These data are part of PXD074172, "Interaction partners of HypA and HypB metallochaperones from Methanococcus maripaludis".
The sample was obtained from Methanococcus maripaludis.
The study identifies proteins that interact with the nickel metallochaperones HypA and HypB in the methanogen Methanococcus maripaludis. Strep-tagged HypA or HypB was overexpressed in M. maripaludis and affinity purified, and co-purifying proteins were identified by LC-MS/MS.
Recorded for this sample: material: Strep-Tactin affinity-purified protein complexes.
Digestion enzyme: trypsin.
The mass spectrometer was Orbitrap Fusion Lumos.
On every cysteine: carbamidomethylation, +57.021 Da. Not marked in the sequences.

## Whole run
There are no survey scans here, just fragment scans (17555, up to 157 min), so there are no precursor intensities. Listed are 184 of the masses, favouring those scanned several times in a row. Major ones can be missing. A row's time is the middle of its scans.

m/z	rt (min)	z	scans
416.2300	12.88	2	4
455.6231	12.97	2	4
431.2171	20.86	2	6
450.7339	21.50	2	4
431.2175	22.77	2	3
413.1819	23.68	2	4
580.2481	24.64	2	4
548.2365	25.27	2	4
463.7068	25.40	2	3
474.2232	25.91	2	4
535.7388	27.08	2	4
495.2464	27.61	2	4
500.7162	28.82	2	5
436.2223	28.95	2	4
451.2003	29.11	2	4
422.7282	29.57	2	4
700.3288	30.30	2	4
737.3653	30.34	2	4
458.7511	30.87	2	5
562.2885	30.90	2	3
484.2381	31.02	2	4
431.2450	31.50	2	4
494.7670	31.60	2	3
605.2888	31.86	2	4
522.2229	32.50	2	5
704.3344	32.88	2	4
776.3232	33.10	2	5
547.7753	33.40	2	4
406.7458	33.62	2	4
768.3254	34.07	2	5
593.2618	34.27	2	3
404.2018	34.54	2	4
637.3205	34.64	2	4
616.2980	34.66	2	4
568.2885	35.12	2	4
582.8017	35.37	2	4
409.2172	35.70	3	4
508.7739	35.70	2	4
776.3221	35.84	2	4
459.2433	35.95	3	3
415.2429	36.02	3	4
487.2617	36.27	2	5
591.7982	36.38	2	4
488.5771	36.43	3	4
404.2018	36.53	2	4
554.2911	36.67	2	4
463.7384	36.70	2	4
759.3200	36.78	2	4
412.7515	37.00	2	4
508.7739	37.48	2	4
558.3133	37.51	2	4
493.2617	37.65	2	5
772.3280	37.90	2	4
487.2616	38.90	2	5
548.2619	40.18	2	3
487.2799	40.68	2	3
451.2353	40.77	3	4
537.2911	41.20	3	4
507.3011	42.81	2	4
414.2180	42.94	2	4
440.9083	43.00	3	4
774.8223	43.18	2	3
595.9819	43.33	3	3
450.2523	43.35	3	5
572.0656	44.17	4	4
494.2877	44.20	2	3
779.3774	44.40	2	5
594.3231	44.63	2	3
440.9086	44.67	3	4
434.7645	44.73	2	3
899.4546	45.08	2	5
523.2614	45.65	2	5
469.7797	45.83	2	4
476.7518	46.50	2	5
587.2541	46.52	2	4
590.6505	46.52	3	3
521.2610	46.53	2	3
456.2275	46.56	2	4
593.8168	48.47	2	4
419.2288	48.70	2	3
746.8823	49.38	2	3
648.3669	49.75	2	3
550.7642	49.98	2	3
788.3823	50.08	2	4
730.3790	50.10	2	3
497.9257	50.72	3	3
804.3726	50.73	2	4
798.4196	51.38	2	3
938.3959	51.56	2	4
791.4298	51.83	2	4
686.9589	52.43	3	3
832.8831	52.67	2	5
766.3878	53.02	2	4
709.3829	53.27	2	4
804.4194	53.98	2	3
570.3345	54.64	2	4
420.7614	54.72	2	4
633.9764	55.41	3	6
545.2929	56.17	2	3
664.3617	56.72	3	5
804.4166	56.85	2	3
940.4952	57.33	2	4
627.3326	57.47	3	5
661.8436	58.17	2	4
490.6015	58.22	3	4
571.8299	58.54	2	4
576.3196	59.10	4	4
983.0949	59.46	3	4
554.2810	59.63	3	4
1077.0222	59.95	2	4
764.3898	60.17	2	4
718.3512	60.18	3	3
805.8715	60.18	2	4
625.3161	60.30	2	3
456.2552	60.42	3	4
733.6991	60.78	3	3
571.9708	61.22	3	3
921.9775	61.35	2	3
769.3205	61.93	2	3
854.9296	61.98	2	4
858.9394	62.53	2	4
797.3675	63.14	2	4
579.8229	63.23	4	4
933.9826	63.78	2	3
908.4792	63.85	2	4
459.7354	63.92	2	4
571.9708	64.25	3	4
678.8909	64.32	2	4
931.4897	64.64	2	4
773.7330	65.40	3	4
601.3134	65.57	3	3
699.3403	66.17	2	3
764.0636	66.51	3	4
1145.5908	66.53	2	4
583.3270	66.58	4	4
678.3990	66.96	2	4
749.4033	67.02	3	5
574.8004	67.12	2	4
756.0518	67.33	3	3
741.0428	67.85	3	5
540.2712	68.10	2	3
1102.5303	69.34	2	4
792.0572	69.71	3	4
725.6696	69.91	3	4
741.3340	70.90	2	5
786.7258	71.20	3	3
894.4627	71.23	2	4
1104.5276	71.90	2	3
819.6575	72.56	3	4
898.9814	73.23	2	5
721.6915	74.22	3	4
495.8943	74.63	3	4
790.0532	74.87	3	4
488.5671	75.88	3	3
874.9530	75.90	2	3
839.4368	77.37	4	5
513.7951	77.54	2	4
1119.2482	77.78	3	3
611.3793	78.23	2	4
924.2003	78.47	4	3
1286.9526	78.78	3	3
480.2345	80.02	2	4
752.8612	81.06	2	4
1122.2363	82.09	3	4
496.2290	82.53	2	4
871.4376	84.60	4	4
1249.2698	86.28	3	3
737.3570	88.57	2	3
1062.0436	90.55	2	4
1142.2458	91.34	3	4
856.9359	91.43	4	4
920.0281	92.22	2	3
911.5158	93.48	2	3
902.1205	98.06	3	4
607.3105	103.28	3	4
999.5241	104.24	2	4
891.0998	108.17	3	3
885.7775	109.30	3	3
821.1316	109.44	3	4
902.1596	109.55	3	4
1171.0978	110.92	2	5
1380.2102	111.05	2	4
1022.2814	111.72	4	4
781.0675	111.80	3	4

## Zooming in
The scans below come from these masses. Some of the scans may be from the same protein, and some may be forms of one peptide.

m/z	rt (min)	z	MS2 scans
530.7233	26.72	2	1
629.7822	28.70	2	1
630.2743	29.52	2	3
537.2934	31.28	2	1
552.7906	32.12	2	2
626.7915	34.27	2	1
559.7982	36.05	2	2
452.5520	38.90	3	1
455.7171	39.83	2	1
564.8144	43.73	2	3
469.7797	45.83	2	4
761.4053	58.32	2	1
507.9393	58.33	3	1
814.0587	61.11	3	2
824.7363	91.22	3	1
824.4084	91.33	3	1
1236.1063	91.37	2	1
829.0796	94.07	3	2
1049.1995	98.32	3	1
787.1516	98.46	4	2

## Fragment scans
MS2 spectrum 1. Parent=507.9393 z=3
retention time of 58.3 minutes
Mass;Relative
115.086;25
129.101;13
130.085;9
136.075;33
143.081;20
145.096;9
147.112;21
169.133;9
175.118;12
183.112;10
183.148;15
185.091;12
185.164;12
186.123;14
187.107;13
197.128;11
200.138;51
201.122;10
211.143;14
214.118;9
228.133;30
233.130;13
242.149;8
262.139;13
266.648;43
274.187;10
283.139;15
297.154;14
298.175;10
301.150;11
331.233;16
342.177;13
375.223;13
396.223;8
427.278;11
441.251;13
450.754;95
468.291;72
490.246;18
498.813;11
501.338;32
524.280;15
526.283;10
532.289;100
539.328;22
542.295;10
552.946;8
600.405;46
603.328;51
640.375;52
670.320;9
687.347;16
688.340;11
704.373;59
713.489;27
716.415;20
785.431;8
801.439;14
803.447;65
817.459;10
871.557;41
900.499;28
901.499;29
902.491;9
Peaks accounted for:
m/z 136.075: Imm-Y
m/z 175.118: y1+
m/z 200.138: a2+
m/z 228.133: b2+
m/z 266.648: y4++
m/z 342.177: b3+
m/z 441.251: b4+
m/z 468.291: y4-CH4SO+
m/z 524.280: b5-H2O+
m/z 532.289: y4+
m/z 539.328: y5-CH4SO+
m/z 542.295: b5+
m/z 603.328: y5+
m/z 640.375: y6-CH4SO+
m/z 687.347: b6-H2O+
m/z 704.373: y6+
m/z 817.459: y7+
First choice: NLNVTYLTAPM[+15.9949]IR [secure, 99%]
Protein: Ribonucleoside-triphosphate reductase (HNP97_001646, A0A7J9S1K7)
Looks chimeric with: LVPTLDLDK, 2+, precursor 507.30. Ions: y1+ 147.112, y2+ 262.139, y3+ 375.223, y4+ 490.246, y7+ 801.439, y8+ 900.499

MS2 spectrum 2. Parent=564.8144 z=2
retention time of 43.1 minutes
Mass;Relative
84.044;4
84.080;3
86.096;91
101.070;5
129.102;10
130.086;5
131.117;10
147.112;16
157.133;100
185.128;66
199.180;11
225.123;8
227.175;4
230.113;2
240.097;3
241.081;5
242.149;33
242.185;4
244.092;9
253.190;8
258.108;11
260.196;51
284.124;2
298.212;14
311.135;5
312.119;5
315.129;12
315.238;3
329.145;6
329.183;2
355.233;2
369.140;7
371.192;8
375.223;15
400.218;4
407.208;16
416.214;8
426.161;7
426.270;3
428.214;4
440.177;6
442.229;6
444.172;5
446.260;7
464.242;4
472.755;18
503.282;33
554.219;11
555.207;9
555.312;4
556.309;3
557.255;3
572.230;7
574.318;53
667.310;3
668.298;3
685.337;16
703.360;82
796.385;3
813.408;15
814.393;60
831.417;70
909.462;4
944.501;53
Peaks accounted for:
m/z 84.044: Imm-E-H2O
m/z 84.080: Imm-K-NH3
m/z 86.096: Imm-L/I
m/z 101.070: Imm-Q
m/z 129.102: y1-H2O+
m/z 130.086: y1-NH3+
m/z 147.112: y1+
m/z 157.133: a2+
m/z 185.128: b2+
m/z 199.180: internal LI-CO
m/z 227.175: internal LI
m/z 230.113: internal QE-CO
m/z 240.097: internal QE-H2O
m/z 242.149: internal IQ
m/z 242.185: y2-H2O+
m/z 244.092: internal GAD
m/z 258.108: internal QE
m/z 260.196: y2+
m/z 298.212: b3+
m/z 311.135: internal QEA-H2O
m/z 315.129: internal AGAD
m/z 329.145: internal QEA
m/z 355.233: internal LIQ
m/z 371.192: internal IQE
m/z 375.223: y3+
m/z 407.208: y8-H2O++
m/z 416.214: y8++
m/z 426.270: b4+
m/z 442.229: internal IQEA
m/z 446.260: y4+
m/z 464.242: y9-NH3++
m/z 472.755: y9++
m/z 503.282: y5+
m/z 555.312: b5+
m/z 574.318: y6+
m/z 703.360: y7+
m/z 813.408: y8-H2O+
m/z 814.393: y8-NH3+
m/z 831.417: y8+
m/z 944.501: y9+
First choice: ALIQEAGADLK [secure, 99%]
Protein: Ribonucleoside-triphosphate reductase (HNP97_001646, A0A7J9S1K7)

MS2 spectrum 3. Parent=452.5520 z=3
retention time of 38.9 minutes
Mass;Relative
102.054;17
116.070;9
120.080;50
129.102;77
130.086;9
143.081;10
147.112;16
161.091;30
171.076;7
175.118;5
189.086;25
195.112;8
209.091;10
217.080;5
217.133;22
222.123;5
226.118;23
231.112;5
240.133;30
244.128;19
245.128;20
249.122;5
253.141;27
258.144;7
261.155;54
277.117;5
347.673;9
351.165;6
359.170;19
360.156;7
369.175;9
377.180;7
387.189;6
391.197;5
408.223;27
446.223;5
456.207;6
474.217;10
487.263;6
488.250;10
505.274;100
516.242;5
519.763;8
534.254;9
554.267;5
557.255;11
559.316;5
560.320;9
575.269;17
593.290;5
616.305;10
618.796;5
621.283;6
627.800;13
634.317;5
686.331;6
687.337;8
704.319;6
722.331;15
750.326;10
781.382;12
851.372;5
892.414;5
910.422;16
Peaks accounted for:
m/z 102.054: Imm-E
m/z 120.080: Imm-F
m/z 129.102: y1-H2O+
m/z 130.086: y1-NH3+
m/z 147.112: y1+
m/z 161.091: a2+
m/z 171.076: b2-H2O+
m/z 189.086: b2+
m/z 217.080: internal SE
m/z 217.133: internal PF-CO
m/z 240.133: internal EK-H2O
m/z 244.128: y2-NH3+
m/z 245.128: internal PF
m/z 249.122: internal EF-CO
m/z 253.141: y4++
m/z 258.144: internal EK
m/z 261.155: y2+
m/z 277.117: internal EF
m/z 359.170: internal PFN
m/z 391.197: y6++
m/z 408.223: y3+
m/z 446.223: b4+
m/z 474.217: internal SEKE
m/z 487.263: y4-H2O+
m/z 488.250: y4-NH3+
m/z 505.274: y4+
m/z 519.763: y8++
m/z 534.254: internal EKEF
m/z 557.255: b5-H2O+
m/z 575.269: b5+
m/z 616.305: y5-H2O+
m/z 618.796: y10-H2O++
m/z 627.800: y10++
m/z 634.317: y5+
m/z 704.319: b6-H2O+
m/z 722.331: b6+
m/z 781.382: y6+
m/z 851.372: b7+
m/z 892.414: y7-H2O+
m/z 910.422: y7+
First choice: TSEKEFEPFNK [secure, 99%]
Protein: Ribonucleoside-triphosphate reductase (HNP97_001646, A0A7J9S1K7)

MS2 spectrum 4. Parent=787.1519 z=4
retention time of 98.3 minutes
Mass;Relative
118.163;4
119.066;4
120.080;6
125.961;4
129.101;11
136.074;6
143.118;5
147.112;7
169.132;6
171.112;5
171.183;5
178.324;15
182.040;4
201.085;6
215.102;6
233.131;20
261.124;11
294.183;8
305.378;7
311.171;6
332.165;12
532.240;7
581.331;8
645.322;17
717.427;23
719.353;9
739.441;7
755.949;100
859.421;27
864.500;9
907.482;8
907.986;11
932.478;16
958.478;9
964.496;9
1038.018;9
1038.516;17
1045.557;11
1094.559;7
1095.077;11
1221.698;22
Peaks accounted for:
m/z 120.080: Imm-F
m/z 129.101: y1-H2O+
m/z 136.074: Imm-Y
m/z 147.112: y1+
m/z 201.085: internal AE
m/z 215.102: internal VD
m/z 233.131: a2+
m/z 261.124: b2+
m/z 294.183: y2+
m/z 311.171: internal PNV
m/z 332.165: b3+
m/z 532.240: b5+
m/z 581.331: b6-CH4SO+
m/z 645.322: b6+
m/z 717.427: y6+
m/z 859.421: b8+
m/z 864.500: y7+
m/z 958.478: b9+
m/z 964.496: y17++
m/z 1038.018: y18++
m/z 1038.516: y18++ isotope
m/z 1094.559: y19++
m/z 1221.698: y10+
First choice: M[+15.9949]IAEALVDVLM[+15.9949]DGDAYGKPFLFPNVIFK [probable, 90%]
Protein: a variant or close relative of Ribonucleoside-triphosphate reductase (HNP97_001646, A0A7J9S1K7)

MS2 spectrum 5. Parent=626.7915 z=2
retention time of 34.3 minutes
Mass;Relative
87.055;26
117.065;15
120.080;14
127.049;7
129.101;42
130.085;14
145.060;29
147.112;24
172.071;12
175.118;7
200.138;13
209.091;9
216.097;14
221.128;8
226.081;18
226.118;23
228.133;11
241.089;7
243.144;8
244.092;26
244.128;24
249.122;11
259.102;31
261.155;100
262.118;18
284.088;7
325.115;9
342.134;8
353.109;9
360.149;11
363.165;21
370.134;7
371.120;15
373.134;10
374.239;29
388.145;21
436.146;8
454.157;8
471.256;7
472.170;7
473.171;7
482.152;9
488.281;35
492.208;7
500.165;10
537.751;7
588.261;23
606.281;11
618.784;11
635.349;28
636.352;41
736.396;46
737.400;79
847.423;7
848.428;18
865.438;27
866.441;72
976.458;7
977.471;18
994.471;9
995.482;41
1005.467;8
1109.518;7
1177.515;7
Peaks accounted for:
m/z 87.055: Imm-N
m/z 117.065: a2+
m/z 120.080: Imm-F
m/z 127.049: b2-H2O+
m/z 129.101: y1-H2O+
m/z 130.085: y1-NH3+
m/z 145.060: b2+
m/z 147.112: y1+
m/z 172.071: internal GN
m/z 200.138: internal NI-CO
m/z 216.097: internal NE-CO
m/z 221.128: internal TF-CO
m/z 226.081: internal NE-H2O
m/z 228.133: internal NI
m/z 241.089: b3-H2O+
m/z 243.144: y2-H2O+
m/z 244.092: internal NE
m/z 244.128: y2-NH3+
m/z 249.122: internal TF
m/z 259.102: b3+
m/z 261.155: y2+
m/z 262.118: internal FN
m/z 360.149: a4+
m/z 363.165: internal TFN
m/z 370.134: b4-H2O+
m/z 371.120: b4-NH3+
m/z 373.134: internal NEE
m/z 374.239: y3+
m/z 388.145: b4+
m/z 471.256: y4-NH3+
m/z 488.281: y4+
m/z 492.208: internal ETFN
m/z 500.165: b5-NH3+
m/z 635.349: y5+
m/z 736.396: y6+
m/z 847.423: y7-H2O+
m/z 865.438: y7+
m/z 994.471: y8+
First choice: SGNEETFNINK [secure, 99%]
Protein: Ribonucleoside-triphosphate reductase (HNP97_001646, A0A7J9S1K7)

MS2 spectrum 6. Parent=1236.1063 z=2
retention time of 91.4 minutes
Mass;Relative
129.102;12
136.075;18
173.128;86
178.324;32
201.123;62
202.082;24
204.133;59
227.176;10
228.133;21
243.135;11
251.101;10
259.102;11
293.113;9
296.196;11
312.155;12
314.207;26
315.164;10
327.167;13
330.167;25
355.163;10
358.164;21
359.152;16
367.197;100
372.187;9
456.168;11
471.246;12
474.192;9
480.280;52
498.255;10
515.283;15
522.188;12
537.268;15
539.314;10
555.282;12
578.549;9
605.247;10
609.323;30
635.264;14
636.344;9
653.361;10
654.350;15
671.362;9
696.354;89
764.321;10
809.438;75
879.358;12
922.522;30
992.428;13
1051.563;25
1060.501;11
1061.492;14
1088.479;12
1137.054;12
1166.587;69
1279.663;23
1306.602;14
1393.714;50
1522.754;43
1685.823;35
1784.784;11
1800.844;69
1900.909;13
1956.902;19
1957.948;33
Peaks accounted for:
m/z 129.102: y1-H2O+
m/z 136.075: Imm-Y
m/z 173.128: a2+
m/z 201.123: b2+
m/z 202.082: internal NS
m/z 204.133: y2+
m/z 227.176: internal LL
m/z 228.133: internal LN
m/z 243.135: internal EI
m/z 259.102: internal NSG
m/z 293.113: internal YE
m/z 296.196: b3-H2O+
m/z 312.155: internal LSE-H2O
m/z 314.207: b3+
m/z 315.164: internal LNS
m/z 330.167: internal LSE
m/z 359.152: internal SGVD
m/z 367.197: y3+
m/z 372.187: internal LNSG
m/z 471.246: internal IDEI
m/z 480.280: y4+
m/z 498.255: b5-NH3+
m/z 515.283: b5+
m/z 609.323: y5+
m/z 653.361: b7-H2O+
m/z 654.350: b7-NH3+
m/z 696.354: y6+
m/z 809.438: y7+
m/z 922.522: y8+
m/z 1051.563: y9+
m/z 1166.587: y10+
m/z 1279.663: y11+
m/z 1393.714: y12+
m/z 1522.754: y13+
m/z 1685.823: y14+
m/z 1800.844: y15+
First choice: SLLNSGVDYENIDEILSEIYGK [secure, 99%]
Protein: Ribonucleoside-triphosphate reductase (HNP97_001646, A0A7J9S1K7)

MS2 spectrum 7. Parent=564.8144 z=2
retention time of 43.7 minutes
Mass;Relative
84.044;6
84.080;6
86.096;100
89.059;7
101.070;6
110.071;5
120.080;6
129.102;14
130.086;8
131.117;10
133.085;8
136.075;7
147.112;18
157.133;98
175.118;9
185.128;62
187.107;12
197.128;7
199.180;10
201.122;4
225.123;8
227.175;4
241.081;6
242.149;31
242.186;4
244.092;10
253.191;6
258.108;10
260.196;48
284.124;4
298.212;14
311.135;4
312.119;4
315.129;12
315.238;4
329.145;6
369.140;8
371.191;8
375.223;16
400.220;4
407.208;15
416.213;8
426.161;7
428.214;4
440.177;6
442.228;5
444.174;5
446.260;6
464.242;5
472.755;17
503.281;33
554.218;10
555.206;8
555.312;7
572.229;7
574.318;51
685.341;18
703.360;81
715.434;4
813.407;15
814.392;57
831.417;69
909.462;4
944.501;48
Same precursor as scan 2. Recurring here: that scan's y4+, y5+, y6+, y7+, y8+, y8++, y9+ and y9++.
Peaks accounted for:
m/z 84.044: Imm-E-H2O
m/z 84.080: Imm-K-NH3
m/z 86.096: Imm-L/I
m/z 101.070: Imm-Q
m/z 129.102: y1-H2O+
m/z 130.086: y1-NH3+
m/z 147.112: y1+
m/z 157.133: a2+
m/z 185.128: b2+
m/z 199.180: internal LI-CO
m/z 227.175: internal LI
m/z 242.149: internal IQ
m/z 242.186: y2-H2O+
m/z 244.092: internal GAD
m/z 258.108: internal QE
m/z 260.196: y2+
m/z 298.212: b3+
m/z 311.135: internal QEA-H2O
m/z 315.129: internal AGAD
m/z 329.145: internal QEA
m/z 371.191: internal IQE
m/z 375.223: y3+
m/z 407.208: y8-H2O++
m/z 416.213: y8++
m/z 442.228: internal IQEA
m/z 446.260: y4+
m/z 464.242: y9-NH3++
m/z 472.755: y9++
m/z 503.281: y5+
m/z 555.312: b5+
m/z 574.318: y6+
m/z 703.360: y7+
m/z 813.407: y8-H2O+
m/z 814.392: y8-NH3+
m/z 831.417: y8+
m/z 944.501: y9+
First choice: ALIQEAGADLK [secure, 99%]
Protein: Ribonucleoside-triphosphate reductase (HNP97_001646, A0A7J9S1K7)

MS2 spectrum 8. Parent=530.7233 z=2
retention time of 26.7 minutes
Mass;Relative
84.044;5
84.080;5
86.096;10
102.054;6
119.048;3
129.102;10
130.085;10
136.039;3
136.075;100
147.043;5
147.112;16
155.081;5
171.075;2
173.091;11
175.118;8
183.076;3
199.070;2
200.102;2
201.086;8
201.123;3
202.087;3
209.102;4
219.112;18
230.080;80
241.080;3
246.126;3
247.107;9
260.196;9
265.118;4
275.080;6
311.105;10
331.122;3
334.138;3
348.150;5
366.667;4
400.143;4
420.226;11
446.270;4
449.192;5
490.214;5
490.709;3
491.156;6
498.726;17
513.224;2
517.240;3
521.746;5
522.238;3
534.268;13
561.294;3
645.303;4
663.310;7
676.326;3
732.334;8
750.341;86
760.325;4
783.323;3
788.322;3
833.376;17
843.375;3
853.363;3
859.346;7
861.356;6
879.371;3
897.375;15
Peaks accounted for:
m/z 84.044: Imm-E-H2O
m/z 84.080: Imm-K-NH3
m/z 86.096: Imm-L/I
m/z 102.054: Imm-E
m/z 129.102: y1-H2O+
m/z 130.085: y1-NH3+
m/z 136.075: Imm-Y
m/z 147.112: y1+
m/z 247.107: b2-CH4SO+
m/z 260.196: y2+
m/z 275.080: internal NC
m/z 311.105: b2+
m/z 331.122: internal SEN
m/z 334.138: b3-CH4SO+
m/z 366.667: y6-H2O++
m/z 420.226: y3+
m/z 449.192: y7++
m/z 491.156: internal SENC
m/z 498.726: p-CH4SO++
m/z 517.240: y4-NH3+
m/z 534.268: y4+
m/z 645.303: y5-H2O+
m/z 663.310: y5+
m/z 732.334: y6-H2O+
m/z 750.341: y6+
m/z 833.376: y7-CH4SO+
m/z 879.371: y7-H2O+
m/z 897.375: y7+
First choice: YM[+15.9949]SENCLK [secure, 99%]
Protein: Ribonucleoside-triphosphate reductase (HNP97_001646, A0A7J9S1K7)

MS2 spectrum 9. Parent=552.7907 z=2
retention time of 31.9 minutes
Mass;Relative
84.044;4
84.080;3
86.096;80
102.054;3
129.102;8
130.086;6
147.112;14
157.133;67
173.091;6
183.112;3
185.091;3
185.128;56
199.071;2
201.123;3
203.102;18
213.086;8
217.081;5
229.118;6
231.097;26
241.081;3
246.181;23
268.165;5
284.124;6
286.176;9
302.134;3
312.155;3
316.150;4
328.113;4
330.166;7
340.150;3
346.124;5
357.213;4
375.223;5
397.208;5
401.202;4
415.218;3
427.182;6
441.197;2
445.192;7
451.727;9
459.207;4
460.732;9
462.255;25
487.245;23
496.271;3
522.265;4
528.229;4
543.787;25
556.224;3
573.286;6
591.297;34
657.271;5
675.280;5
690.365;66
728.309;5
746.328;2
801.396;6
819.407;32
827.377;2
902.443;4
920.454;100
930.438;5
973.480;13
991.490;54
Peaks accounted for:
m/z 84.044: Imm-E-H2O
m/z 84.080: Imm-K-NH3
m/z 86.096: Imm-L/I
m/z 102.054: Imm-E
m/z 129.102: y1-H2O+
m/z 130.086: y1-NH3+
m/z 147.112: y1+
m/z 157.133: a2+
m/z 173.091: internal AT
m/z 185.128: b2+
m/z 199.071: internal ES-H2O
m/z 201.123: internal EV-CO
m/z 203.102: internal TE-CO
m/z 213.086: internal TE-H2O
m/z 217.081: internal ES
m/z 229.118: internal EV
m/z 231.097: internal TE
m/z 246.181: y2+
m/z 268.165: b3-H2O+
m/z 284.124: internal ATE-H2O
m/z 286.176: b3+
m/z 302.134: internal ATE
m/z 312.155: internal TEV-H2O
m/z 316.150: internal VES
m/z 328.113: internal ESE-H2O
m/z 330.166: internal TEV
m/z 346.124: internal ESE
m/z 357.213: y3-H2O+
m/z 375.223: y3+
m/z 397.208: b4-H2O+
m/z 401.202: y7-H2O++
m/z 415.218: b4+
m/z 445.192: internal EVES
m/z 451.727: y8-H2O++
m/z 459.207: internal TEVE
m/z 460.732: y8++
m/z 462.255: y4+
m/z 487.245: y9-H2O++
m/z 496.271: b5-H2O+
m/z 543.787: p-H2O++
m/z 573.286: y5-H2O+
m/z 591.297: y5+
m/z 690.365: y6+
m/z 801.396: y7-H2O+
m/z 819.407: y7+
m/z 902.443: y8-H2O+
m/z 920.454: y8+
m/z 973.480: y9-H2O+
m/z 991.490: y9+
First choice: IATEVESEVK [secure, 99%]
Protein: Ribonucleoside-triphosphate reductase (HNP97_001646, A0A7J9S1K7)

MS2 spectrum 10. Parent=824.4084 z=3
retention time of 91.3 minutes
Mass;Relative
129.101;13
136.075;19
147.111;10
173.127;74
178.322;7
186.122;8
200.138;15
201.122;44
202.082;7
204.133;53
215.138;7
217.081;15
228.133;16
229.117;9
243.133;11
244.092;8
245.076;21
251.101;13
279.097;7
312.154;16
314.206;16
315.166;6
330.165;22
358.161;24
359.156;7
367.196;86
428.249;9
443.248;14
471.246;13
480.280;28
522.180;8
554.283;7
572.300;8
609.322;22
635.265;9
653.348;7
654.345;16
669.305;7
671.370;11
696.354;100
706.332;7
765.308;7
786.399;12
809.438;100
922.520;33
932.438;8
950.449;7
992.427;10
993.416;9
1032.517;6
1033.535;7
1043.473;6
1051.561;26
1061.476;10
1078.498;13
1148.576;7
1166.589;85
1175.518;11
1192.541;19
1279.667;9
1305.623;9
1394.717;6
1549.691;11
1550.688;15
The same neutral mass as scan 6, in a different charge state and at about the same time. Shared peaks include scan 6's y4+, y5+, y6+, y7+, y8+, y9+, y10+ and y11+.
Peaks accounted for:
m/z 129.101: y1-H2O+
m/z 136.075: Imm-Y
m/z 147.111: y1+
m/z 173.127: a2+
m/z 186.122: y2-H2O+
m/z 200.138: internal LN-CO
m/z 201.122: b2+
m/z 202.082: internal NS
m/z 204.133: y2+
m/z 215.138: internal EI-CO
m/z 217.081: internal SE
m/z 228.133: internal LN
m/z 229.117: internal ID
m/z 243.133: internal EI
m/z 244.092: internal EN
m/z 245.076: internal DE
m/z 251.101: internal DY-CO
m/z 279.097: internal DY
m/z 312.154: internal LSE-H2O
m/z 314.206: b3+
m/z 315.166: internal LNS
m/z 330.165: internal LSE
m/z 358.161: internal IDE
m/z 359.156: internal SGVD
m/z 367.196: y3+
m/z 428.249: b4+
m/z 443.248: internal EILS
m/z 480.280: y4+
m/z 522.180: internal DYEN
m/z 554.283: b6-H2O+
m/z 572.300: b6+
m/z 609.322: y5+
m/z 654.345: b7-NH3+
m/z 671.370: b7+
m/z 696.354: y6+
m/z 786.399: b8+
m/z 809.438: y7+
m/z 922.520: y8+
m/z 932.438: b9-NH3+
m/z 950.449: y16++
m/z 1051.561: y9+
m/z 1061.476: b10-NH3+
m/z 1078.498: b10+
m/z 1148.576: y10-H2O+
m/z 1166.589: y10+
m/z 1175.518: b11-NH3+
m/z 1192.541: b11+
m/z 1279.667: y11+
m/z 1305.623: b12+
m/z 1549.691: b14+
m/z 1550.688: b14+ isotope
First choice: SLLNSGVDYENIDEILSEIYGK [secure, 99%]
Protein: Ribonucleoside-triphosphate reductase (HNP97_001646, A0A7J9S1K7)

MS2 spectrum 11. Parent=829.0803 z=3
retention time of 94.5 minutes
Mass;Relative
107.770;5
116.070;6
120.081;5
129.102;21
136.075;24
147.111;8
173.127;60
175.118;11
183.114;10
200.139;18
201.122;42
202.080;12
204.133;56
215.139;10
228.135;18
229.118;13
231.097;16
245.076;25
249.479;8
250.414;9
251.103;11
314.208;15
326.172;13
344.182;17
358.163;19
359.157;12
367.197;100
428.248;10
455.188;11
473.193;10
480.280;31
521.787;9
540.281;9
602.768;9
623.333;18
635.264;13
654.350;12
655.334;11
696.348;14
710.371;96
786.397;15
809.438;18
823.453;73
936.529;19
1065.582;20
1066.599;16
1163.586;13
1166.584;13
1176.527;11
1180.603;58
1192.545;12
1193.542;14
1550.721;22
Compared with scan 10, this peptide measures about 14.02 Da heavier. Shared peaks include that scan's b3+, b4+, b8+, b11+, y1+, y2+, y3+ and y4+. Moved by the same mass: that scan's y5+ to 623.333, y6+ to 710.371, y7+ to 823.453, y8+ to 936.529, y9+ to 1065.582.
Peaks accounted for:
m/z 129.102: y1-H2O+
m/z 136.075: Imm-Y
m/z 147.111: y1+
m/z 173.127: a2+
m/z 183.114: b2-H2O+
m/z 200.139: internal LN-CO
m/z 201.122: b2+
m/z 202.080: internal NS
m/z 204.133: y2+
m/z 228.135: internal LN
m/z 229.118: internal ID
m/z 231.097: internal SE[+14.0157]
m/z 245.076: internal DE
m/z 314.208: b3+
m/z 326.172: internal LSE[+14.0157]-H2O
m/z 344.182: internal LSE[+14.0157]
m/z 358.163: internal IDE
m/z 359.157: internal SGVD
m/z 367.197: y3+
m/z 428.248: b4+
m/z 480.280: y4+
m/z 623.333: y5+
m/z 654.350: b7-NH3+
m/z 710.371: y6+
m/z 786.397: b8+
m/z 823.453: y7+
m/z 936.529: y8+
m/z 1065.582: y9+
m/z 1163.586: y10-NH3+
m/z 1180.603: y10+
m/z 1192.545: b11+
m/z 1193.542: b11+ isotope
First choice: SLLNSGVDYENIDEILSE[+14.0157]IYGK [probable, 90%]
Protein: Ribonucleoside-triphosphate reductase (HNP97_001646, A0A7J9S1K7)

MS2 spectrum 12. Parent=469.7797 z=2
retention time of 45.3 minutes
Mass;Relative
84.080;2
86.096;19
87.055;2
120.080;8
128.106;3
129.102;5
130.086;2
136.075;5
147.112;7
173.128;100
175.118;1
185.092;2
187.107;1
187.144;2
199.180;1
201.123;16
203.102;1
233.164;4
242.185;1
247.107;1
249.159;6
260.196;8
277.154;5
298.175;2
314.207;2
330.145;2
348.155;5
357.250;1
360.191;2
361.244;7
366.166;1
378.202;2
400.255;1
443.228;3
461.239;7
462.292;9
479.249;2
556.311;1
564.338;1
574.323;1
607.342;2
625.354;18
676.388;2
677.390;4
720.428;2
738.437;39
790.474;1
Peaks accounted for:
m/z 84.080: Imm-K-NH3
m/z 86.096: Imm-L/I
m/z 129.102: y1-H2O+
m/z 130.086: y1-NH3+
m/z 136.075: Imm-Y
m/z 147.112: y1+
m/z 173.128: a2+
m/z 185.092: internal TT-H2O
m/z 201.123: b2+
m/z 203.102: internal TT
m/z 242.185: y2-H2O+
m/z 249.159: internal LY-CO
m/z 260.196: y2+
m/z 277.154: internal LY
m/z 314.207: b3+
m/z 348.155: internal YTT-H2O
m/z 360.191: internal LYT-H2O
m/z 361.244: y3+
m/z 366.166: internal YTT
m/z 378.202: internal LYT
m/z 462.292: y4+
m/z 479.249: internal LYTT
m/z 607.342: y5-H2O+
m/z 625.354: y5+
m/z 720.428: y6-H2O+
m/z 738.437: y6+
First choice: SILYTTLK [secure, 99%]
Protein: Ribonucleoside-triphosphate reductase (HNP97_001646, A0A7J9S1K7)

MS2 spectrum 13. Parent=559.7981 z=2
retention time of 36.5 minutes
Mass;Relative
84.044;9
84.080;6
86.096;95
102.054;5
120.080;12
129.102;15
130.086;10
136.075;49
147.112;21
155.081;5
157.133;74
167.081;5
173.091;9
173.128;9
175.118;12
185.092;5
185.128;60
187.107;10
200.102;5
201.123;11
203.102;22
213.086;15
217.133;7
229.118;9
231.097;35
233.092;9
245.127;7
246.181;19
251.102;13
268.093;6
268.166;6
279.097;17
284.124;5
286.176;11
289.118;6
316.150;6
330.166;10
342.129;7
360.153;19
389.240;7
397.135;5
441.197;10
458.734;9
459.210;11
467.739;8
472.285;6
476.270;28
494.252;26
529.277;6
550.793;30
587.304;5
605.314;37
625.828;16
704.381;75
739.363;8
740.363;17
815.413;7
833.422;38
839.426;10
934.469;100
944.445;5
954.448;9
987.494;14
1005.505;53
Compared with scan 9, the neutral mass is about 14.01 Da heavier. The peaks in common include that scan's b2+, b3+, y1+ and y2+. Shifted by that mass: that scan's y3+ to 389.240, y4+ to 476.270, y5+ to 605.314, y6+ to 704.381, y7+ to 833.422.
Peaks accounted for:
m/z 84.044: Imm-E-H2O
m/z 84.080: Imm-K-NH3
m/z 86.096: Imm-L/I
m/z 102.054: Imm-E
m/z 129.102: y1-H2O+
m/z 130.086: y1-NH3+
m/z 147.112: y1+
m/z 155.081: internal AT-H2O
m/z 157.133: a2+
m/z 173.091: internal AT
m/z 185.128: b2+
m/z 201.123: internal EV-CO
m/z 203.102: internal TE-CO
m/z 213.086: internal TE-H2O
m/z 229.118: internal EV
m/z 231.097: internal TE
m/z 246.181: y2+
m/z 268.166: b3-H2O+
m/z 286.176: b3+
m/z 316.150: internal VES
m/z 330.166: internal TEV
m/z 389.240: y3+
m/z 458.734: y8-H2O++
m/z 459.210: internal TEVE
m/z 467.739: y8++
m/z 476.270: y4+
m/z 494.252: y9-H2O++
m/z 550.793: p-H2O++
m/z 587.304: y5-H2O+
m/z 605.314: y5+
m/z 704.381: y6+
m/z 815.413: y7-H2O+
m/z 833.422: y7+
m/z 934.469: y8+
m/z 987.494: y9-H2O+
m/z 1005.505: y9+
First choice: IATEVESE[+14.0157]VK [probable, 90%]
Protein: Ribonucleoside-triphosphate reductase (HNP97_001646, A0A7J9S1K7)

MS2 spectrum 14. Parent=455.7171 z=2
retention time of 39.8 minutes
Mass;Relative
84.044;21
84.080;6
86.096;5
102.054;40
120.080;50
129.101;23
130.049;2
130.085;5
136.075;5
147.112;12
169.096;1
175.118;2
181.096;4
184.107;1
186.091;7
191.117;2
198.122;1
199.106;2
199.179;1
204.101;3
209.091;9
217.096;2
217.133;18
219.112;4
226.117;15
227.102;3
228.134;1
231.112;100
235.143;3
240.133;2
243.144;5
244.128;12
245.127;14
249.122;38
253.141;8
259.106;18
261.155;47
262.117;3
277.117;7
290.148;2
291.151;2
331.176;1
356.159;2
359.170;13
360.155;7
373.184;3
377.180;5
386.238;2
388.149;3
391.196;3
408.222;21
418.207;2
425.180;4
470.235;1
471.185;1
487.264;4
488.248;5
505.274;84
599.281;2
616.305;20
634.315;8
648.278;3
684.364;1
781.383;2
Relative to scan 3, the neutral mass is about 445.21 Da lighter. Shared peaks include scan 3's y1+, y2+, y3+, y4+, y4++, y5+, y6+ and y6++. Moved by the same mass: scan 3's b6+ to 277.117 (b2+ here).
Peaks accounted for:
m/z 84.044: Imm-E-H2O
m/z 84.080: Imm-K-NH3
m/z 102.054: a1+
m/z 120.080: Imm-F
m/z 129.101: y1-H2O+
m/z 130.085: y1-NH3+
m/z 147.112: y1+
m/z 199.106: internal EP-CO
m/z 209.091: internal EP-H2O
m/z 217.133: internal PF-CO
m/z 227.102: internal EP
m/z 243.144: y2-H2O+
m/z 244.128: y2-NH3+
m/z 245.127: internal PF
m/z 249.122: a2+
m/z 253.141: y4++
m/z 259.106: b2-H2O+
m/z 261.155: y2+
m/z 262.117: internal FN
m/z 277.117: b2+
m/z 359.170: internal PFN
m/z 388.149: b3-H2O+
m/z 391.196: y6++
m/z 408.222: y3+
m/z 487.264: y4-H2O+
m/z 488.248: y4-NH3+
m/z 505.274: y4+
m/z 616.305: y5-H2O+
m/z 634.315: y5+
m/z 781.383: y6+
First choice: EFEPFNK [secure, 99%]
Protein: Ribonucleoside-triphosphate reductase (HNP97_001646, A0A7J9S1K7)

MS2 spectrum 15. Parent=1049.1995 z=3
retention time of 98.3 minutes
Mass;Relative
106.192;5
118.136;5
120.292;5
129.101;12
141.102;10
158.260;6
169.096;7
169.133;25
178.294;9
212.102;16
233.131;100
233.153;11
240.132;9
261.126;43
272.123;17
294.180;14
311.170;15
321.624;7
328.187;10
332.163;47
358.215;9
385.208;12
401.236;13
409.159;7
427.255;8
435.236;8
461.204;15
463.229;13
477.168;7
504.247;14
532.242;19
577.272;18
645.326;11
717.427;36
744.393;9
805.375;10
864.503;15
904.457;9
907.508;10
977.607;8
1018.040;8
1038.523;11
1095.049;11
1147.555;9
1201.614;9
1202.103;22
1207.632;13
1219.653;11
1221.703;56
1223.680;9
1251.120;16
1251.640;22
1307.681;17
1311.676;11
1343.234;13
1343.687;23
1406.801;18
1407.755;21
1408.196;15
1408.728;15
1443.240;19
The same neutral mass as scan 4, in a different charge state and at about the same time. Shared peaks include scan 4's b2+, b3+, b5+, b6+, y2+, y6+, y7+ and y10+.
Peaks accounted for:
m/z 129.101: y1-H2O+
m/z 212.102: internal PN
m/z 233.131: a2+
m/z 261.126: b2+
m/z 272.123: internal AEA
m/z 294.180: y2+
m/z 311.170: internal PNV
m/z 328.187: internal LVD
m/z 332.163: b3+
m/z 385.208: internal IAEA
m/z 427.255: internal LVDV
m/z 461.204: b4+
m/z 504.247: a5+
m/z 532.242: b5+
m/z 645.326: b6+
m/z 717.427: y6+
m/z 744.393: b7+
m/z 864.503: y7+
m/z 1201.614: y21++
m/z 1221.703: y10+
m/z 1307.681: y23++
m/z 1443.240: y26++
First choice: M[+15.9949]IAEALVDVLM[+15.9949]DGDAYGKPFLFPNVIFK [probable, 90%]
Protein: a variant or close relative of Ribonucleoside-triphosphate reductase (HNP97_001646, A0A7J9S1K7)

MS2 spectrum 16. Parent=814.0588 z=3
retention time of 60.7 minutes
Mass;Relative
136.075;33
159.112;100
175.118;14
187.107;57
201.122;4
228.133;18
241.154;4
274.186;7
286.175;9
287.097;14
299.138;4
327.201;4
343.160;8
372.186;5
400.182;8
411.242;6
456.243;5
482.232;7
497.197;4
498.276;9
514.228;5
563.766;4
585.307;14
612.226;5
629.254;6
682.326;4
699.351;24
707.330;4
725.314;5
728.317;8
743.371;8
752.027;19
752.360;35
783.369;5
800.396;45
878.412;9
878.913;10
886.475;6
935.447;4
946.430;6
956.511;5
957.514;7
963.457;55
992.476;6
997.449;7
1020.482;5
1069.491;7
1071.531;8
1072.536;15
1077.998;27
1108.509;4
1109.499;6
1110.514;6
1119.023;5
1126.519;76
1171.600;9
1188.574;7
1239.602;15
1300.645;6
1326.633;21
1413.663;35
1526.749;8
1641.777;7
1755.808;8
Peaks accounted for: none made
First choice: none found

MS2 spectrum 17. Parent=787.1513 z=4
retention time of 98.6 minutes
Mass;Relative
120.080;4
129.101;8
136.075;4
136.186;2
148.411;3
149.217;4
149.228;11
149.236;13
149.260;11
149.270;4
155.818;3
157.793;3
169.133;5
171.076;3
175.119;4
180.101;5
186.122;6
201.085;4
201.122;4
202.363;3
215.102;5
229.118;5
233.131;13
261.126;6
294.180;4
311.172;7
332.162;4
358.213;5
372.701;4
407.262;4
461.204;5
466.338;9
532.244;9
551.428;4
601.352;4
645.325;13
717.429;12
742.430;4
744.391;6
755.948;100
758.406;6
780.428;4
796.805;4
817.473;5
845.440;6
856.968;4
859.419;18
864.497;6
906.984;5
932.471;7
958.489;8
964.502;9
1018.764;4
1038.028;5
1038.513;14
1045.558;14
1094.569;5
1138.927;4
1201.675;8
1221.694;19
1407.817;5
The same neutral mass as scan 15, at another charge and at about the same time. Recurring here: that scan's b4+, b5+, b6+, b7+, y2+, y6+, y7+ and y10+.
Peaks accounted for:
m/z 120.080: Imm-F
m/z 129.101: y1-H2O+
m/z 136.075: Imm-Y
m/z 233.131: a2+
m/z 261.126: b2+
m/z 294.180: y2+
m/z 311.172: internal PNV
m/z 332.162: b3+
m/z 358.213: internal PFL
m/z 407.262: y3+
m/z 461.204: b4+
m/z 532.244: b5+
m/z 645.325: b6+
m/z 717.429: y6+
m/z 744.391: b7+
m/z 859.419: b8+
m/z 864.497: y7+
m/z 906.984: y16++
m/z 958.489: b9+
m/z 964.502: y17++
m/z 1038.028: y18++
m/z 1094.569: y19++
m/z 1221.694: y10+
First choice: M[+15.9949]IAEALVDVLM[+15.9949]DGDAYGKPFLFPNVIFK [secure, 99%]
Protein: a variant or close relative of Ribonucleoside-triphosphate reductase (HNP97_001646, A0A7J9S1K7)

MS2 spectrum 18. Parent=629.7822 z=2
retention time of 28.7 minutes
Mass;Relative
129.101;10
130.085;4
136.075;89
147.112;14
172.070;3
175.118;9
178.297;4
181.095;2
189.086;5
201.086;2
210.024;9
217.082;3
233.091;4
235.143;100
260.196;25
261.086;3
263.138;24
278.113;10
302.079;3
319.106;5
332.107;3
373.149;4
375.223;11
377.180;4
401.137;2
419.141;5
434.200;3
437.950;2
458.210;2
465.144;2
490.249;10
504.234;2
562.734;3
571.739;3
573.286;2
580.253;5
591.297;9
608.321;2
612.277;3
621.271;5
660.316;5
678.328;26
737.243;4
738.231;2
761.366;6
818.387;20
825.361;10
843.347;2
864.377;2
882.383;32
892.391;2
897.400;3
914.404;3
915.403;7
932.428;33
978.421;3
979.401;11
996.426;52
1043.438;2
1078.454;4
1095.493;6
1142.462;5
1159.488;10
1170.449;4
Peaks accounted for:
m/z 129.101: y1-H2O+
m/z 130.085: y1-NH3+
m/z 136.075: Imm-Y
m/z 147.112: y1+
m/z 172.070: internal NG
m/z 189.086: internal ST
m/z 217.082: internal TD
m/z 235.143: a2+
m/z 260.196: y2+
m/z 263.138: b2+
m/z 278.113: internal YN
m/z 319.106: internal NGM[+15.9949]
m/z 332.107: internal TDD
m/z 375.223: y3+
m/z 377.180: b3+
m/z 419.141: internal STDD
m/z 434.200: b4+
m/z 490.249: y4+
m/z 571.739: y10-NH3++
m/z 573.286: y5-H2O+
m/z 580.253: y10++
m/z 591.297: y5+
m/z 621.271: p-NH3++
m/z 660.316: y6-H2O+
m/z 678.328: y6+
m/z 761.366: y7-CH4SO+
m/z 818.387: y8-CH4SO+
m/z 825.361: y7+
m/z 864.377: y8-H2O+
m/z 882.383: y8+
m/z 932.428: y9-CH4SO+
m/z 978.421: y9-H2O+
m/z 979.401: y9-NH3+
m/z 996.426: y9+
m/z 1095.493: y10-CH4SO+
m/z 1142.462: y10-NH3+
m/z 1159.488: y10+
First choice: VYNGM[+15.9949]STDDLK [secure, 99%]
Protein: Ribonucleoside-triphosphate reductase (HNP97_001646, A0A7J9S1K7)

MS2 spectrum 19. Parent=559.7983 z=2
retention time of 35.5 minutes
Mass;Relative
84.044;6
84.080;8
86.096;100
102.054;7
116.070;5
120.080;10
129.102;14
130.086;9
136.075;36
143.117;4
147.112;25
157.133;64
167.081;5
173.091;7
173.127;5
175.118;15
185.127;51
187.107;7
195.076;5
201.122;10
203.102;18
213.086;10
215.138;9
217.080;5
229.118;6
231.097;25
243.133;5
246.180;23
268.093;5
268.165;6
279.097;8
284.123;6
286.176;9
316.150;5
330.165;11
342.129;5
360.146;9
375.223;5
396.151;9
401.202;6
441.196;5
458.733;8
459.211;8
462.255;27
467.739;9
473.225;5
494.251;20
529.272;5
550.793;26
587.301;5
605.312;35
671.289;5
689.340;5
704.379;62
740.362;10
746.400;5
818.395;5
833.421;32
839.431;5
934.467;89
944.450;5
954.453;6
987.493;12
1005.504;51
The same precursor as scan 13. A modification may sit on another residue here, which would move the fragments between the two sites. Recurring here: scan 13's y1+, y2+, y5+, y6+, y7+, y8+, y8++ and y9+.
Peaks accounted for:
m/z 84.044: Imm-E-H2O
m/z 84.080: Imm-K-NH3
m/z 86.096: Imm-L/I
m/z 102.054: Imm-E
m/z 129.102: y1-H2O+
m/z 130.086: y1-NH3+
m/z 147.112: y1+
m/z 157.133: a2+
m/z 173.091: internal AT
m/z 185.127: b2+
m/z 201.122: internal EV-CO
m/z 203.102: internal TE-CO
m/z 213.086: internal TE-H2O
m/z 215.138: internal VE[+14.0157]-CO
m/z 217.080: internal SE
m/z 229.118: internal EV
m/z 231.097: internal TE
m/z 243.133: internal VE[+14.0157]
m/z 246.180: y2+
m/z 268.165: b3-H2O+
m/z 286.176: b3+
m/z 316.150: internal SEV
m/z 330.165: internal TEV
m/z 375.223: y3+
m/z 401.202: internal ATEV
m/z 458.733: y8-H2O++
m/z 462.255: y4+
m/z 467.739: y8++
m/z 473.225: internal TEVE[+14.0157]
m/z 494.251: y9-H2O++
m/z 550.793: p-H2O++
m/z 587.301: y5-H2O+
m/z 605.312: y5+
m/z 704.379: y6+
m/z 833.421: y7+
m/z 934.467: y8+
m/z 987.493: y9-H2O+
m/z 1005.504: y9+
First choice: IATEVE[+14.0157]SEVK [probable, 90%]
Protein: Ribonucleoside-triphosphate reductase (HNP97_001646, A0A7J9S1K7)

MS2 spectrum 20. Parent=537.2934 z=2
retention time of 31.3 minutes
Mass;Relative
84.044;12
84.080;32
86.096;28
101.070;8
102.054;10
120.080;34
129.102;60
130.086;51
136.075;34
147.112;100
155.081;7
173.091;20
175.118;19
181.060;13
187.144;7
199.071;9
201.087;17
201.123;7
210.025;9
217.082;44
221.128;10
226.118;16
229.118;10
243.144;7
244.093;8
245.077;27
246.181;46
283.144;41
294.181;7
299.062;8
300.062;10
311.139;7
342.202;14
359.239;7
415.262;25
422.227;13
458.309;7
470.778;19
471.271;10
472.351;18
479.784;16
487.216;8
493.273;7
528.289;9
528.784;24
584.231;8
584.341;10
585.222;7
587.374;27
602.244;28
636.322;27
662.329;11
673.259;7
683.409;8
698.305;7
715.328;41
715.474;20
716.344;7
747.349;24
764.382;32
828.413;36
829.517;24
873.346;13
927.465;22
Peaks accounted for:
m/z 84.044: Imm-E-H2O
m/z 84.080: Imm-K-NH3
m/z 86.096: Imm-L/I
m/z 102.054: Imm-E
m/z 129.102: y1-H2O+
m/z 130.086: y1-NH3+
m/z 147.112: y1+
m/z 201.123: internal DL-CO
m/z 217.082: a2+
m/z 229.118: internal DL
m/z 243.144: internal NK
m/z 244.093: internal EN
m/z 245.077: b2+
m/z 246.181: y2+
m/z 342.202: internal DLL
m/z 415.262: y7++
m/z 470.778: y8-H2O++
m/z 471.271: y8-NH3++
m/z 472.351: y4+
m/z 479.784: y8++
m/z 487.216: b4+
m/z 528.289: p-H2O++
m/z 528.784: p-NH3++
m/z 584.231: b5-H2O+
m/z 585.222: b5-NH3+
m/z 587.374: y5+
m/z 602.244: b5+
m/z 698.305: b6-NH3+
m/z 715.328: b6+
m/z 715.474: y6+
m/z 828.413: b7+
m/z 829.517: y7+
First choice: DENKDLLVK [secure, 99%]
Protein: a variant or close relative of Ribonucleoside-triphosphate reductase (HNP97_001646, A0A7J9S1K7)

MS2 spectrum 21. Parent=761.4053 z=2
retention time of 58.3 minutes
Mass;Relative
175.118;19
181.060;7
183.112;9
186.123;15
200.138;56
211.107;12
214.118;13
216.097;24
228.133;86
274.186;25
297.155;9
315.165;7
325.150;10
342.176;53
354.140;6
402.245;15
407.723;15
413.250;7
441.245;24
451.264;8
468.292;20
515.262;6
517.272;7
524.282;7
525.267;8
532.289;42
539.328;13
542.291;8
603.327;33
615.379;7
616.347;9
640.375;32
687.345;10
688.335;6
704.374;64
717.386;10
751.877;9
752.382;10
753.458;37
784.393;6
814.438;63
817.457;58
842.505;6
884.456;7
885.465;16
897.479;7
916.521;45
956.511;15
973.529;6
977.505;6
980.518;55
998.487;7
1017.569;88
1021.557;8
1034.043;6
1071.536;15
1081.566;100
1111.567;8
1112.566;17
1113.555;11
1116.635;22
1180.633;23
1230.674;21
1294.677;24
The same neutral mass as scan 1, in a different charge state and at about the same time. The peaks in common include that scan's b3+, b4+, b5+, y1+, y4+, y5+, y6+ and y7+.
Peaks accounted for:
m/z 175.118: y1+
m/z 186.123: internal NV-CO
m/z 200.138: a2+
m/z 211.107: b2-NH3+
m/z 214.118: internal NV
m/z 228.133: b2+
m/z 297.155: internal NVT-H2O
m/z 315.165: internal NVT
m/z 325.150: b3-NH3+
m/z 342.176: b3+
m/z 413.250: a4+
m/z 441.245: b4+
m/z 468.292: y4-CH4SO+
m/z 515.262: y4-NH3+
m/z 524.282: b5-H2O+
m/z 525.267: b5-NH3+
m/z 532.289: y4+
m/z 539.328: y5-CH4SO+
m/z 542.291: b5+
m/z 603.327: y5+
m/z 640.375: y6-CH4SO+
m/z 687.345: b6-H2O+
m/z 704.374: y6+
m/z 753.458: y7-CH4SO+
m/z 817.457: y7+
m/z 916.521: y8-CH4SO+
m/z 980.518: y8+
m/z 1017.569: y9-CH4SO+
m/z 1081.566: y9+
m/z 1116.635: y10-CH4SO+
m/z 1180.633: y10+
m/z 1230.674: y11-CH4SO+
m/z 1294.677: y11+
First choice: NLNVTYLTAPM[+15.9949]IR [secure, 99%]
Protein: Ribonucleoside-triphosphate reductase (HNP97_001646, A0A7J9S1K7)
Looks chimeric with: SQLGDRLNVEVDAAPTVDLNR, 3+, precursor 761.39. Ions: b2+ 216.097, y3+ 402.245, y4+ 517.272, y6+ 717.386, y7+ 814.438, b8+ 884.456, y9+ 956.511, y10+ 1071.536, b10+ 1112.566

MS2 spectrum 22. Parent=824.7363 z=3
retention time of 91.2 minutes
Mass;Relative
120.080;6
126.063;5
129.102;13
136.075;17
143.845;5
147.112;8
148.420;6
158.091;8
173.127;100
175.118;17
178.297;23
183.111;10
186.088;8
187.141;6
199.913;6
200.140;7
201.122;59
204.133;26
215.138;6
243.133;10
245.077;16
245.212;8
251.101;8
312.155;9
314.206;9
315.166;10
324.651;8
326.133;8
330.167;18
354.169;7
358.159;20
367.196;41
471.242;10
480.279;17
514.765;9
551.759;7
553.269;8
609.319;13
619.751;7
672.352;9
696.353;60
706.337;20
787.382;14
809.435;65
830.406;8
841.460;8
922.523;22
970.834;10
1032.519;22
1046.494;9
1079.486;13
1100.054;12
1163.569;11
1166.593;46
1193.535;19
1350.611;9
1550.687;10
Compared with scan 10, the neutral mass is about 0.98 Da heavier. The peaks in common include scan 10's y2+, y3+, y4+, y5+, y6+, y7+, y8+ and y10+. Shifted by that mass: scan 10's b7+ to 672.352, b8+ to 787.382, b10+ to 1079.486, b11+ to 1193.535, b14+ to 1550.687.
Peaks accounted for:
m/z 129.102: y1-H2O+
m/z 136.075: Imm-Y
m/z 147.112: y1+
m/z 173.127: a2+
m/z 183.111: b2-H2O+
m/z 201.122: b2+
m/z 204.133: y2+
m/z 215.138: internal EI-CO
m/z 243.133: internal EI
m/z 245.077: internal DE
m/z 312.155: internal LSE-H2O
m/z 314.206: b3+
m/z 330.167: internal LSE
m/z 358.159: internal IDE
m/z 367.196: y3+
m/z 471.242: internal IDEI
m/z 480.279: y4+
m/z 609.319: y5+
m/z 672.352: b7+
m/z 696.353: y6+
m/z 787.382: b8+
m/z 809.435: y7+
m/z 922.523: y8+
m/z 1079.486: b10+
m/z 1166.593: y10+
m/z 1193.535: b11+
m/z 1550.687: b14+
First choice: SLLN[+0.9840]SGVDYENIDEILSEIYGK [probable, 95%]
Protein: Ribonucleoside-triphosphate reductase (HNP97_001646, A0A7J9S1K7)

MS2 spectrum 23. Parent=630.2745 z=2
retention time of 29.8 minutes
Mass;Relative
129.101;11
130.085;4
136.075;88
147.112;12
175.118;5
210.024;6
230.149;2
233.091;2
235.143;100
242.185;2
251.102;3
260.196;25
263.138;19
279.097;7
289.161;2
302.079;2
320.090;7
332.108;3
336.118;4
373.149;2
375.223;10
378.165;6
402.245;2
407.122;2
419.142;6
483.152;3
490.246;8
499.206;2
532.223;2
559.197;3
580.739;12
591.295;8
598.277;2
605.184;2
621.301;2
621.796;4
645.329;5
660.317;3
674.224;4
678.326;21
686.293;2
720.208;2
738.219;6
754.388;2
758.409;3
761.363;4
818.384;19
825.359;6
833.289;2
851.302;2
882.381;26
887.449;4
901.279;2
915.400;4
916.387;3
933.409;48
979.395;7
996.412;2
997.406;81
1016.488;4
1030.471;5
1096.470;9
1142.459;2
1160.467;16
Compared with scan 18, the neutral mass is about 0.98 Da heavier. Recurring here: that scan's y1+, y2+, y3+, y4+, y5+, y6+, y7+ and y8+. Shifted by that mass, divided by the ion's charge: that scan's b3+ to 378.165, y9+ to 997.406, y10+ to 1160.467, y10++ to 580.739.
Peaks accounted for:
m/z 129.101: y1-H2O+
m/z 130.085: y1-NH3+
m/z 136.075: Imm-Y
m/z 147.112: y1+
m/z 235.143: a2+
m/z 242.185: y2-H2O+
m/z 251.102: internal YN[+0.9840]-CO
m/z 260.196: y2+
m/z 263.138: b2+
m/z 279.097: internal YN[+0.9840]
m/z 320.090: internal N[+0.9840]GM[+15.9949]
m/z 332.108: internal TDD
m/z 336.118: internal YN[+0.9840]G
m/z 375.223: y3+
m/z 378.165: b3+
m/z 407.122: internal N[+0.9840]GM[+15.9949]S
m/z 483.152: internal YN[+0.9840]GM[+15.9949]
m/z 490.246: y4+
m/z 499.206: y9++
m/z 580.739: y10++
m/z 591.295: y5+
m/z 598.277: p-CH4SO++
m/z 660.317: y6-H2O+
m/z 678.326: y6+
m/z 761.363: y7-CH4SO+
m/z 818.384: y8-CH4SO+
m/z 825.359: y7+
m/z 882.381: y8+
m/z 933.409: y9-CH4SO+
m/z 979.395: y9-H2O+
m/z 997.406: y9+
m/z 1096.470: y10-CH4SO+
m/z 1142.459: y10-H2O+
m/z 1160.467: y10+
First choice: VYN[+0.9840]GM[+15.9949]STDDLK [secure, 99%]
Protein: Ribonucleoside-triphosphate reductase (HNP97_001646, A0A7J9S1K7)

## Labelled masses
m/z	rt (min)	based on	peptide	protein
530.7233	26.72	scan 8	YM[+15.9949]SENCLK	Ribonucleoside-triphosphate reductase (A0A7J9S1K7)
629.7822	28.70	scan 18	VYNGM[+15.9949]STDDLK	Ribonucleoside-triphosphate reductase (A0A7J9S1K7)
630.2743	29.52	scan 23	VYN[+0.9840]GM[+15.9949]STDDLK	Ribonucleoside-triphosphate reductase (A0A7J9S1K7)
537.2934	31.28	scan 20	DENKDLLVK	a variant or close relative of Ribonucleoside-triphosphate reductase (A0A7J9S1K7)
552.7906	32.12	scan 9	IATEVESEVK	Ribonucleoside-triphosphate reductase (A0A7J9S1K7)
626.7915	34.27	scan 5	SGNEETFNINK	Ribonucleoside-triphosphate reductase (A0A7J9S1K7)
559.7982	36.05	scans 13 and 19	IATEVE[+14.0157]SEVK	Ribonucleoside-triphosphate reductase (A0A7J9S1K7)
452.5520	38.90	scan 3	TSEKEFEPFNK	Ribonucleoside-triphosphate reductase (A0A7J9S1K7)
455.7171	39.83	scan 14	EFEPFNK	Ribonucleoside-triphosphate reductase (A0A7J9S1K7)
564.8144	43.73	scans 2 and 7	ALIQEAGADLK	Ribonucleoside-triphosphate reductase (A0A7J9S1K7)
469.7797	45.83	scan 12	SILYTTLK	Ribonucleoside-triphosphate reductase (A0A7J9S1K7)
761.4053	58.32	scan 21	NLNVTYLTAPM[+15.9949]IR	Ribonucleoside-triphosphate reductase (A0A7J9S1K7)
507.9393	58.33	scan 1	NLNVTYLTAPM[+15.9949]IR	Ribonucleoside-triphosphate reductase (A0A7J9S1K7)
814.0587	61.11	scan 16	unassigned	-
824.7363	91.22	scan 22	SLLN[+0.9840]SGVDYENIDEILSEIYGK	Ribonucleoside-triphosphate reductase (A0A7J9S1K7)
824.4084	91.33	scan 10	SLLNSGVDYENIDEILSEIYGK	Ribonucleoside-triphosphate reductase (A0A7J9S1K7)
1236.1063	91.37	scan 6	SLLNSGVDYENIDEILSEIYGK	Ribonucleoside-triphosphate reductase (A0A7J9S1K7)
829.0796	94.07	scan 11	SLLNSGVDYENIDEILSE[+14.0157]IYGK	Ribonucleoside-triphosphate reductase (A0A7J9S1K7)
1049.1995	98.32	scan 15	M[+15.9949]IAEALVDVLM[+15.9949]DGDAYGKPFLFPNVIFK	a variant or close relative of Ribonucleoside-triphosphate reductase (A0A7J9S1K7)
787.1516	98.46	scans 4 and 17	M[+15.9949]IAEALVDVLM[+15.9949]DGDAYGKPFLFPNVIFK	a variant or close relative of Ribonucleoside-triphosphate reductase (A0A7J9S1K7)

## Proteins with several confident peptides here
- Scans 1, 2, 3, 4, 5, 6, 7, 8, 9, 10, 11, 12, 13, 14, 15, 17, 18, 19, 20, 21, 22 and 23: 12 peptides of Ribonucleoside-triphosphate reductase (HNP97_001646, A0A7J9S1K7) or of its close relatives.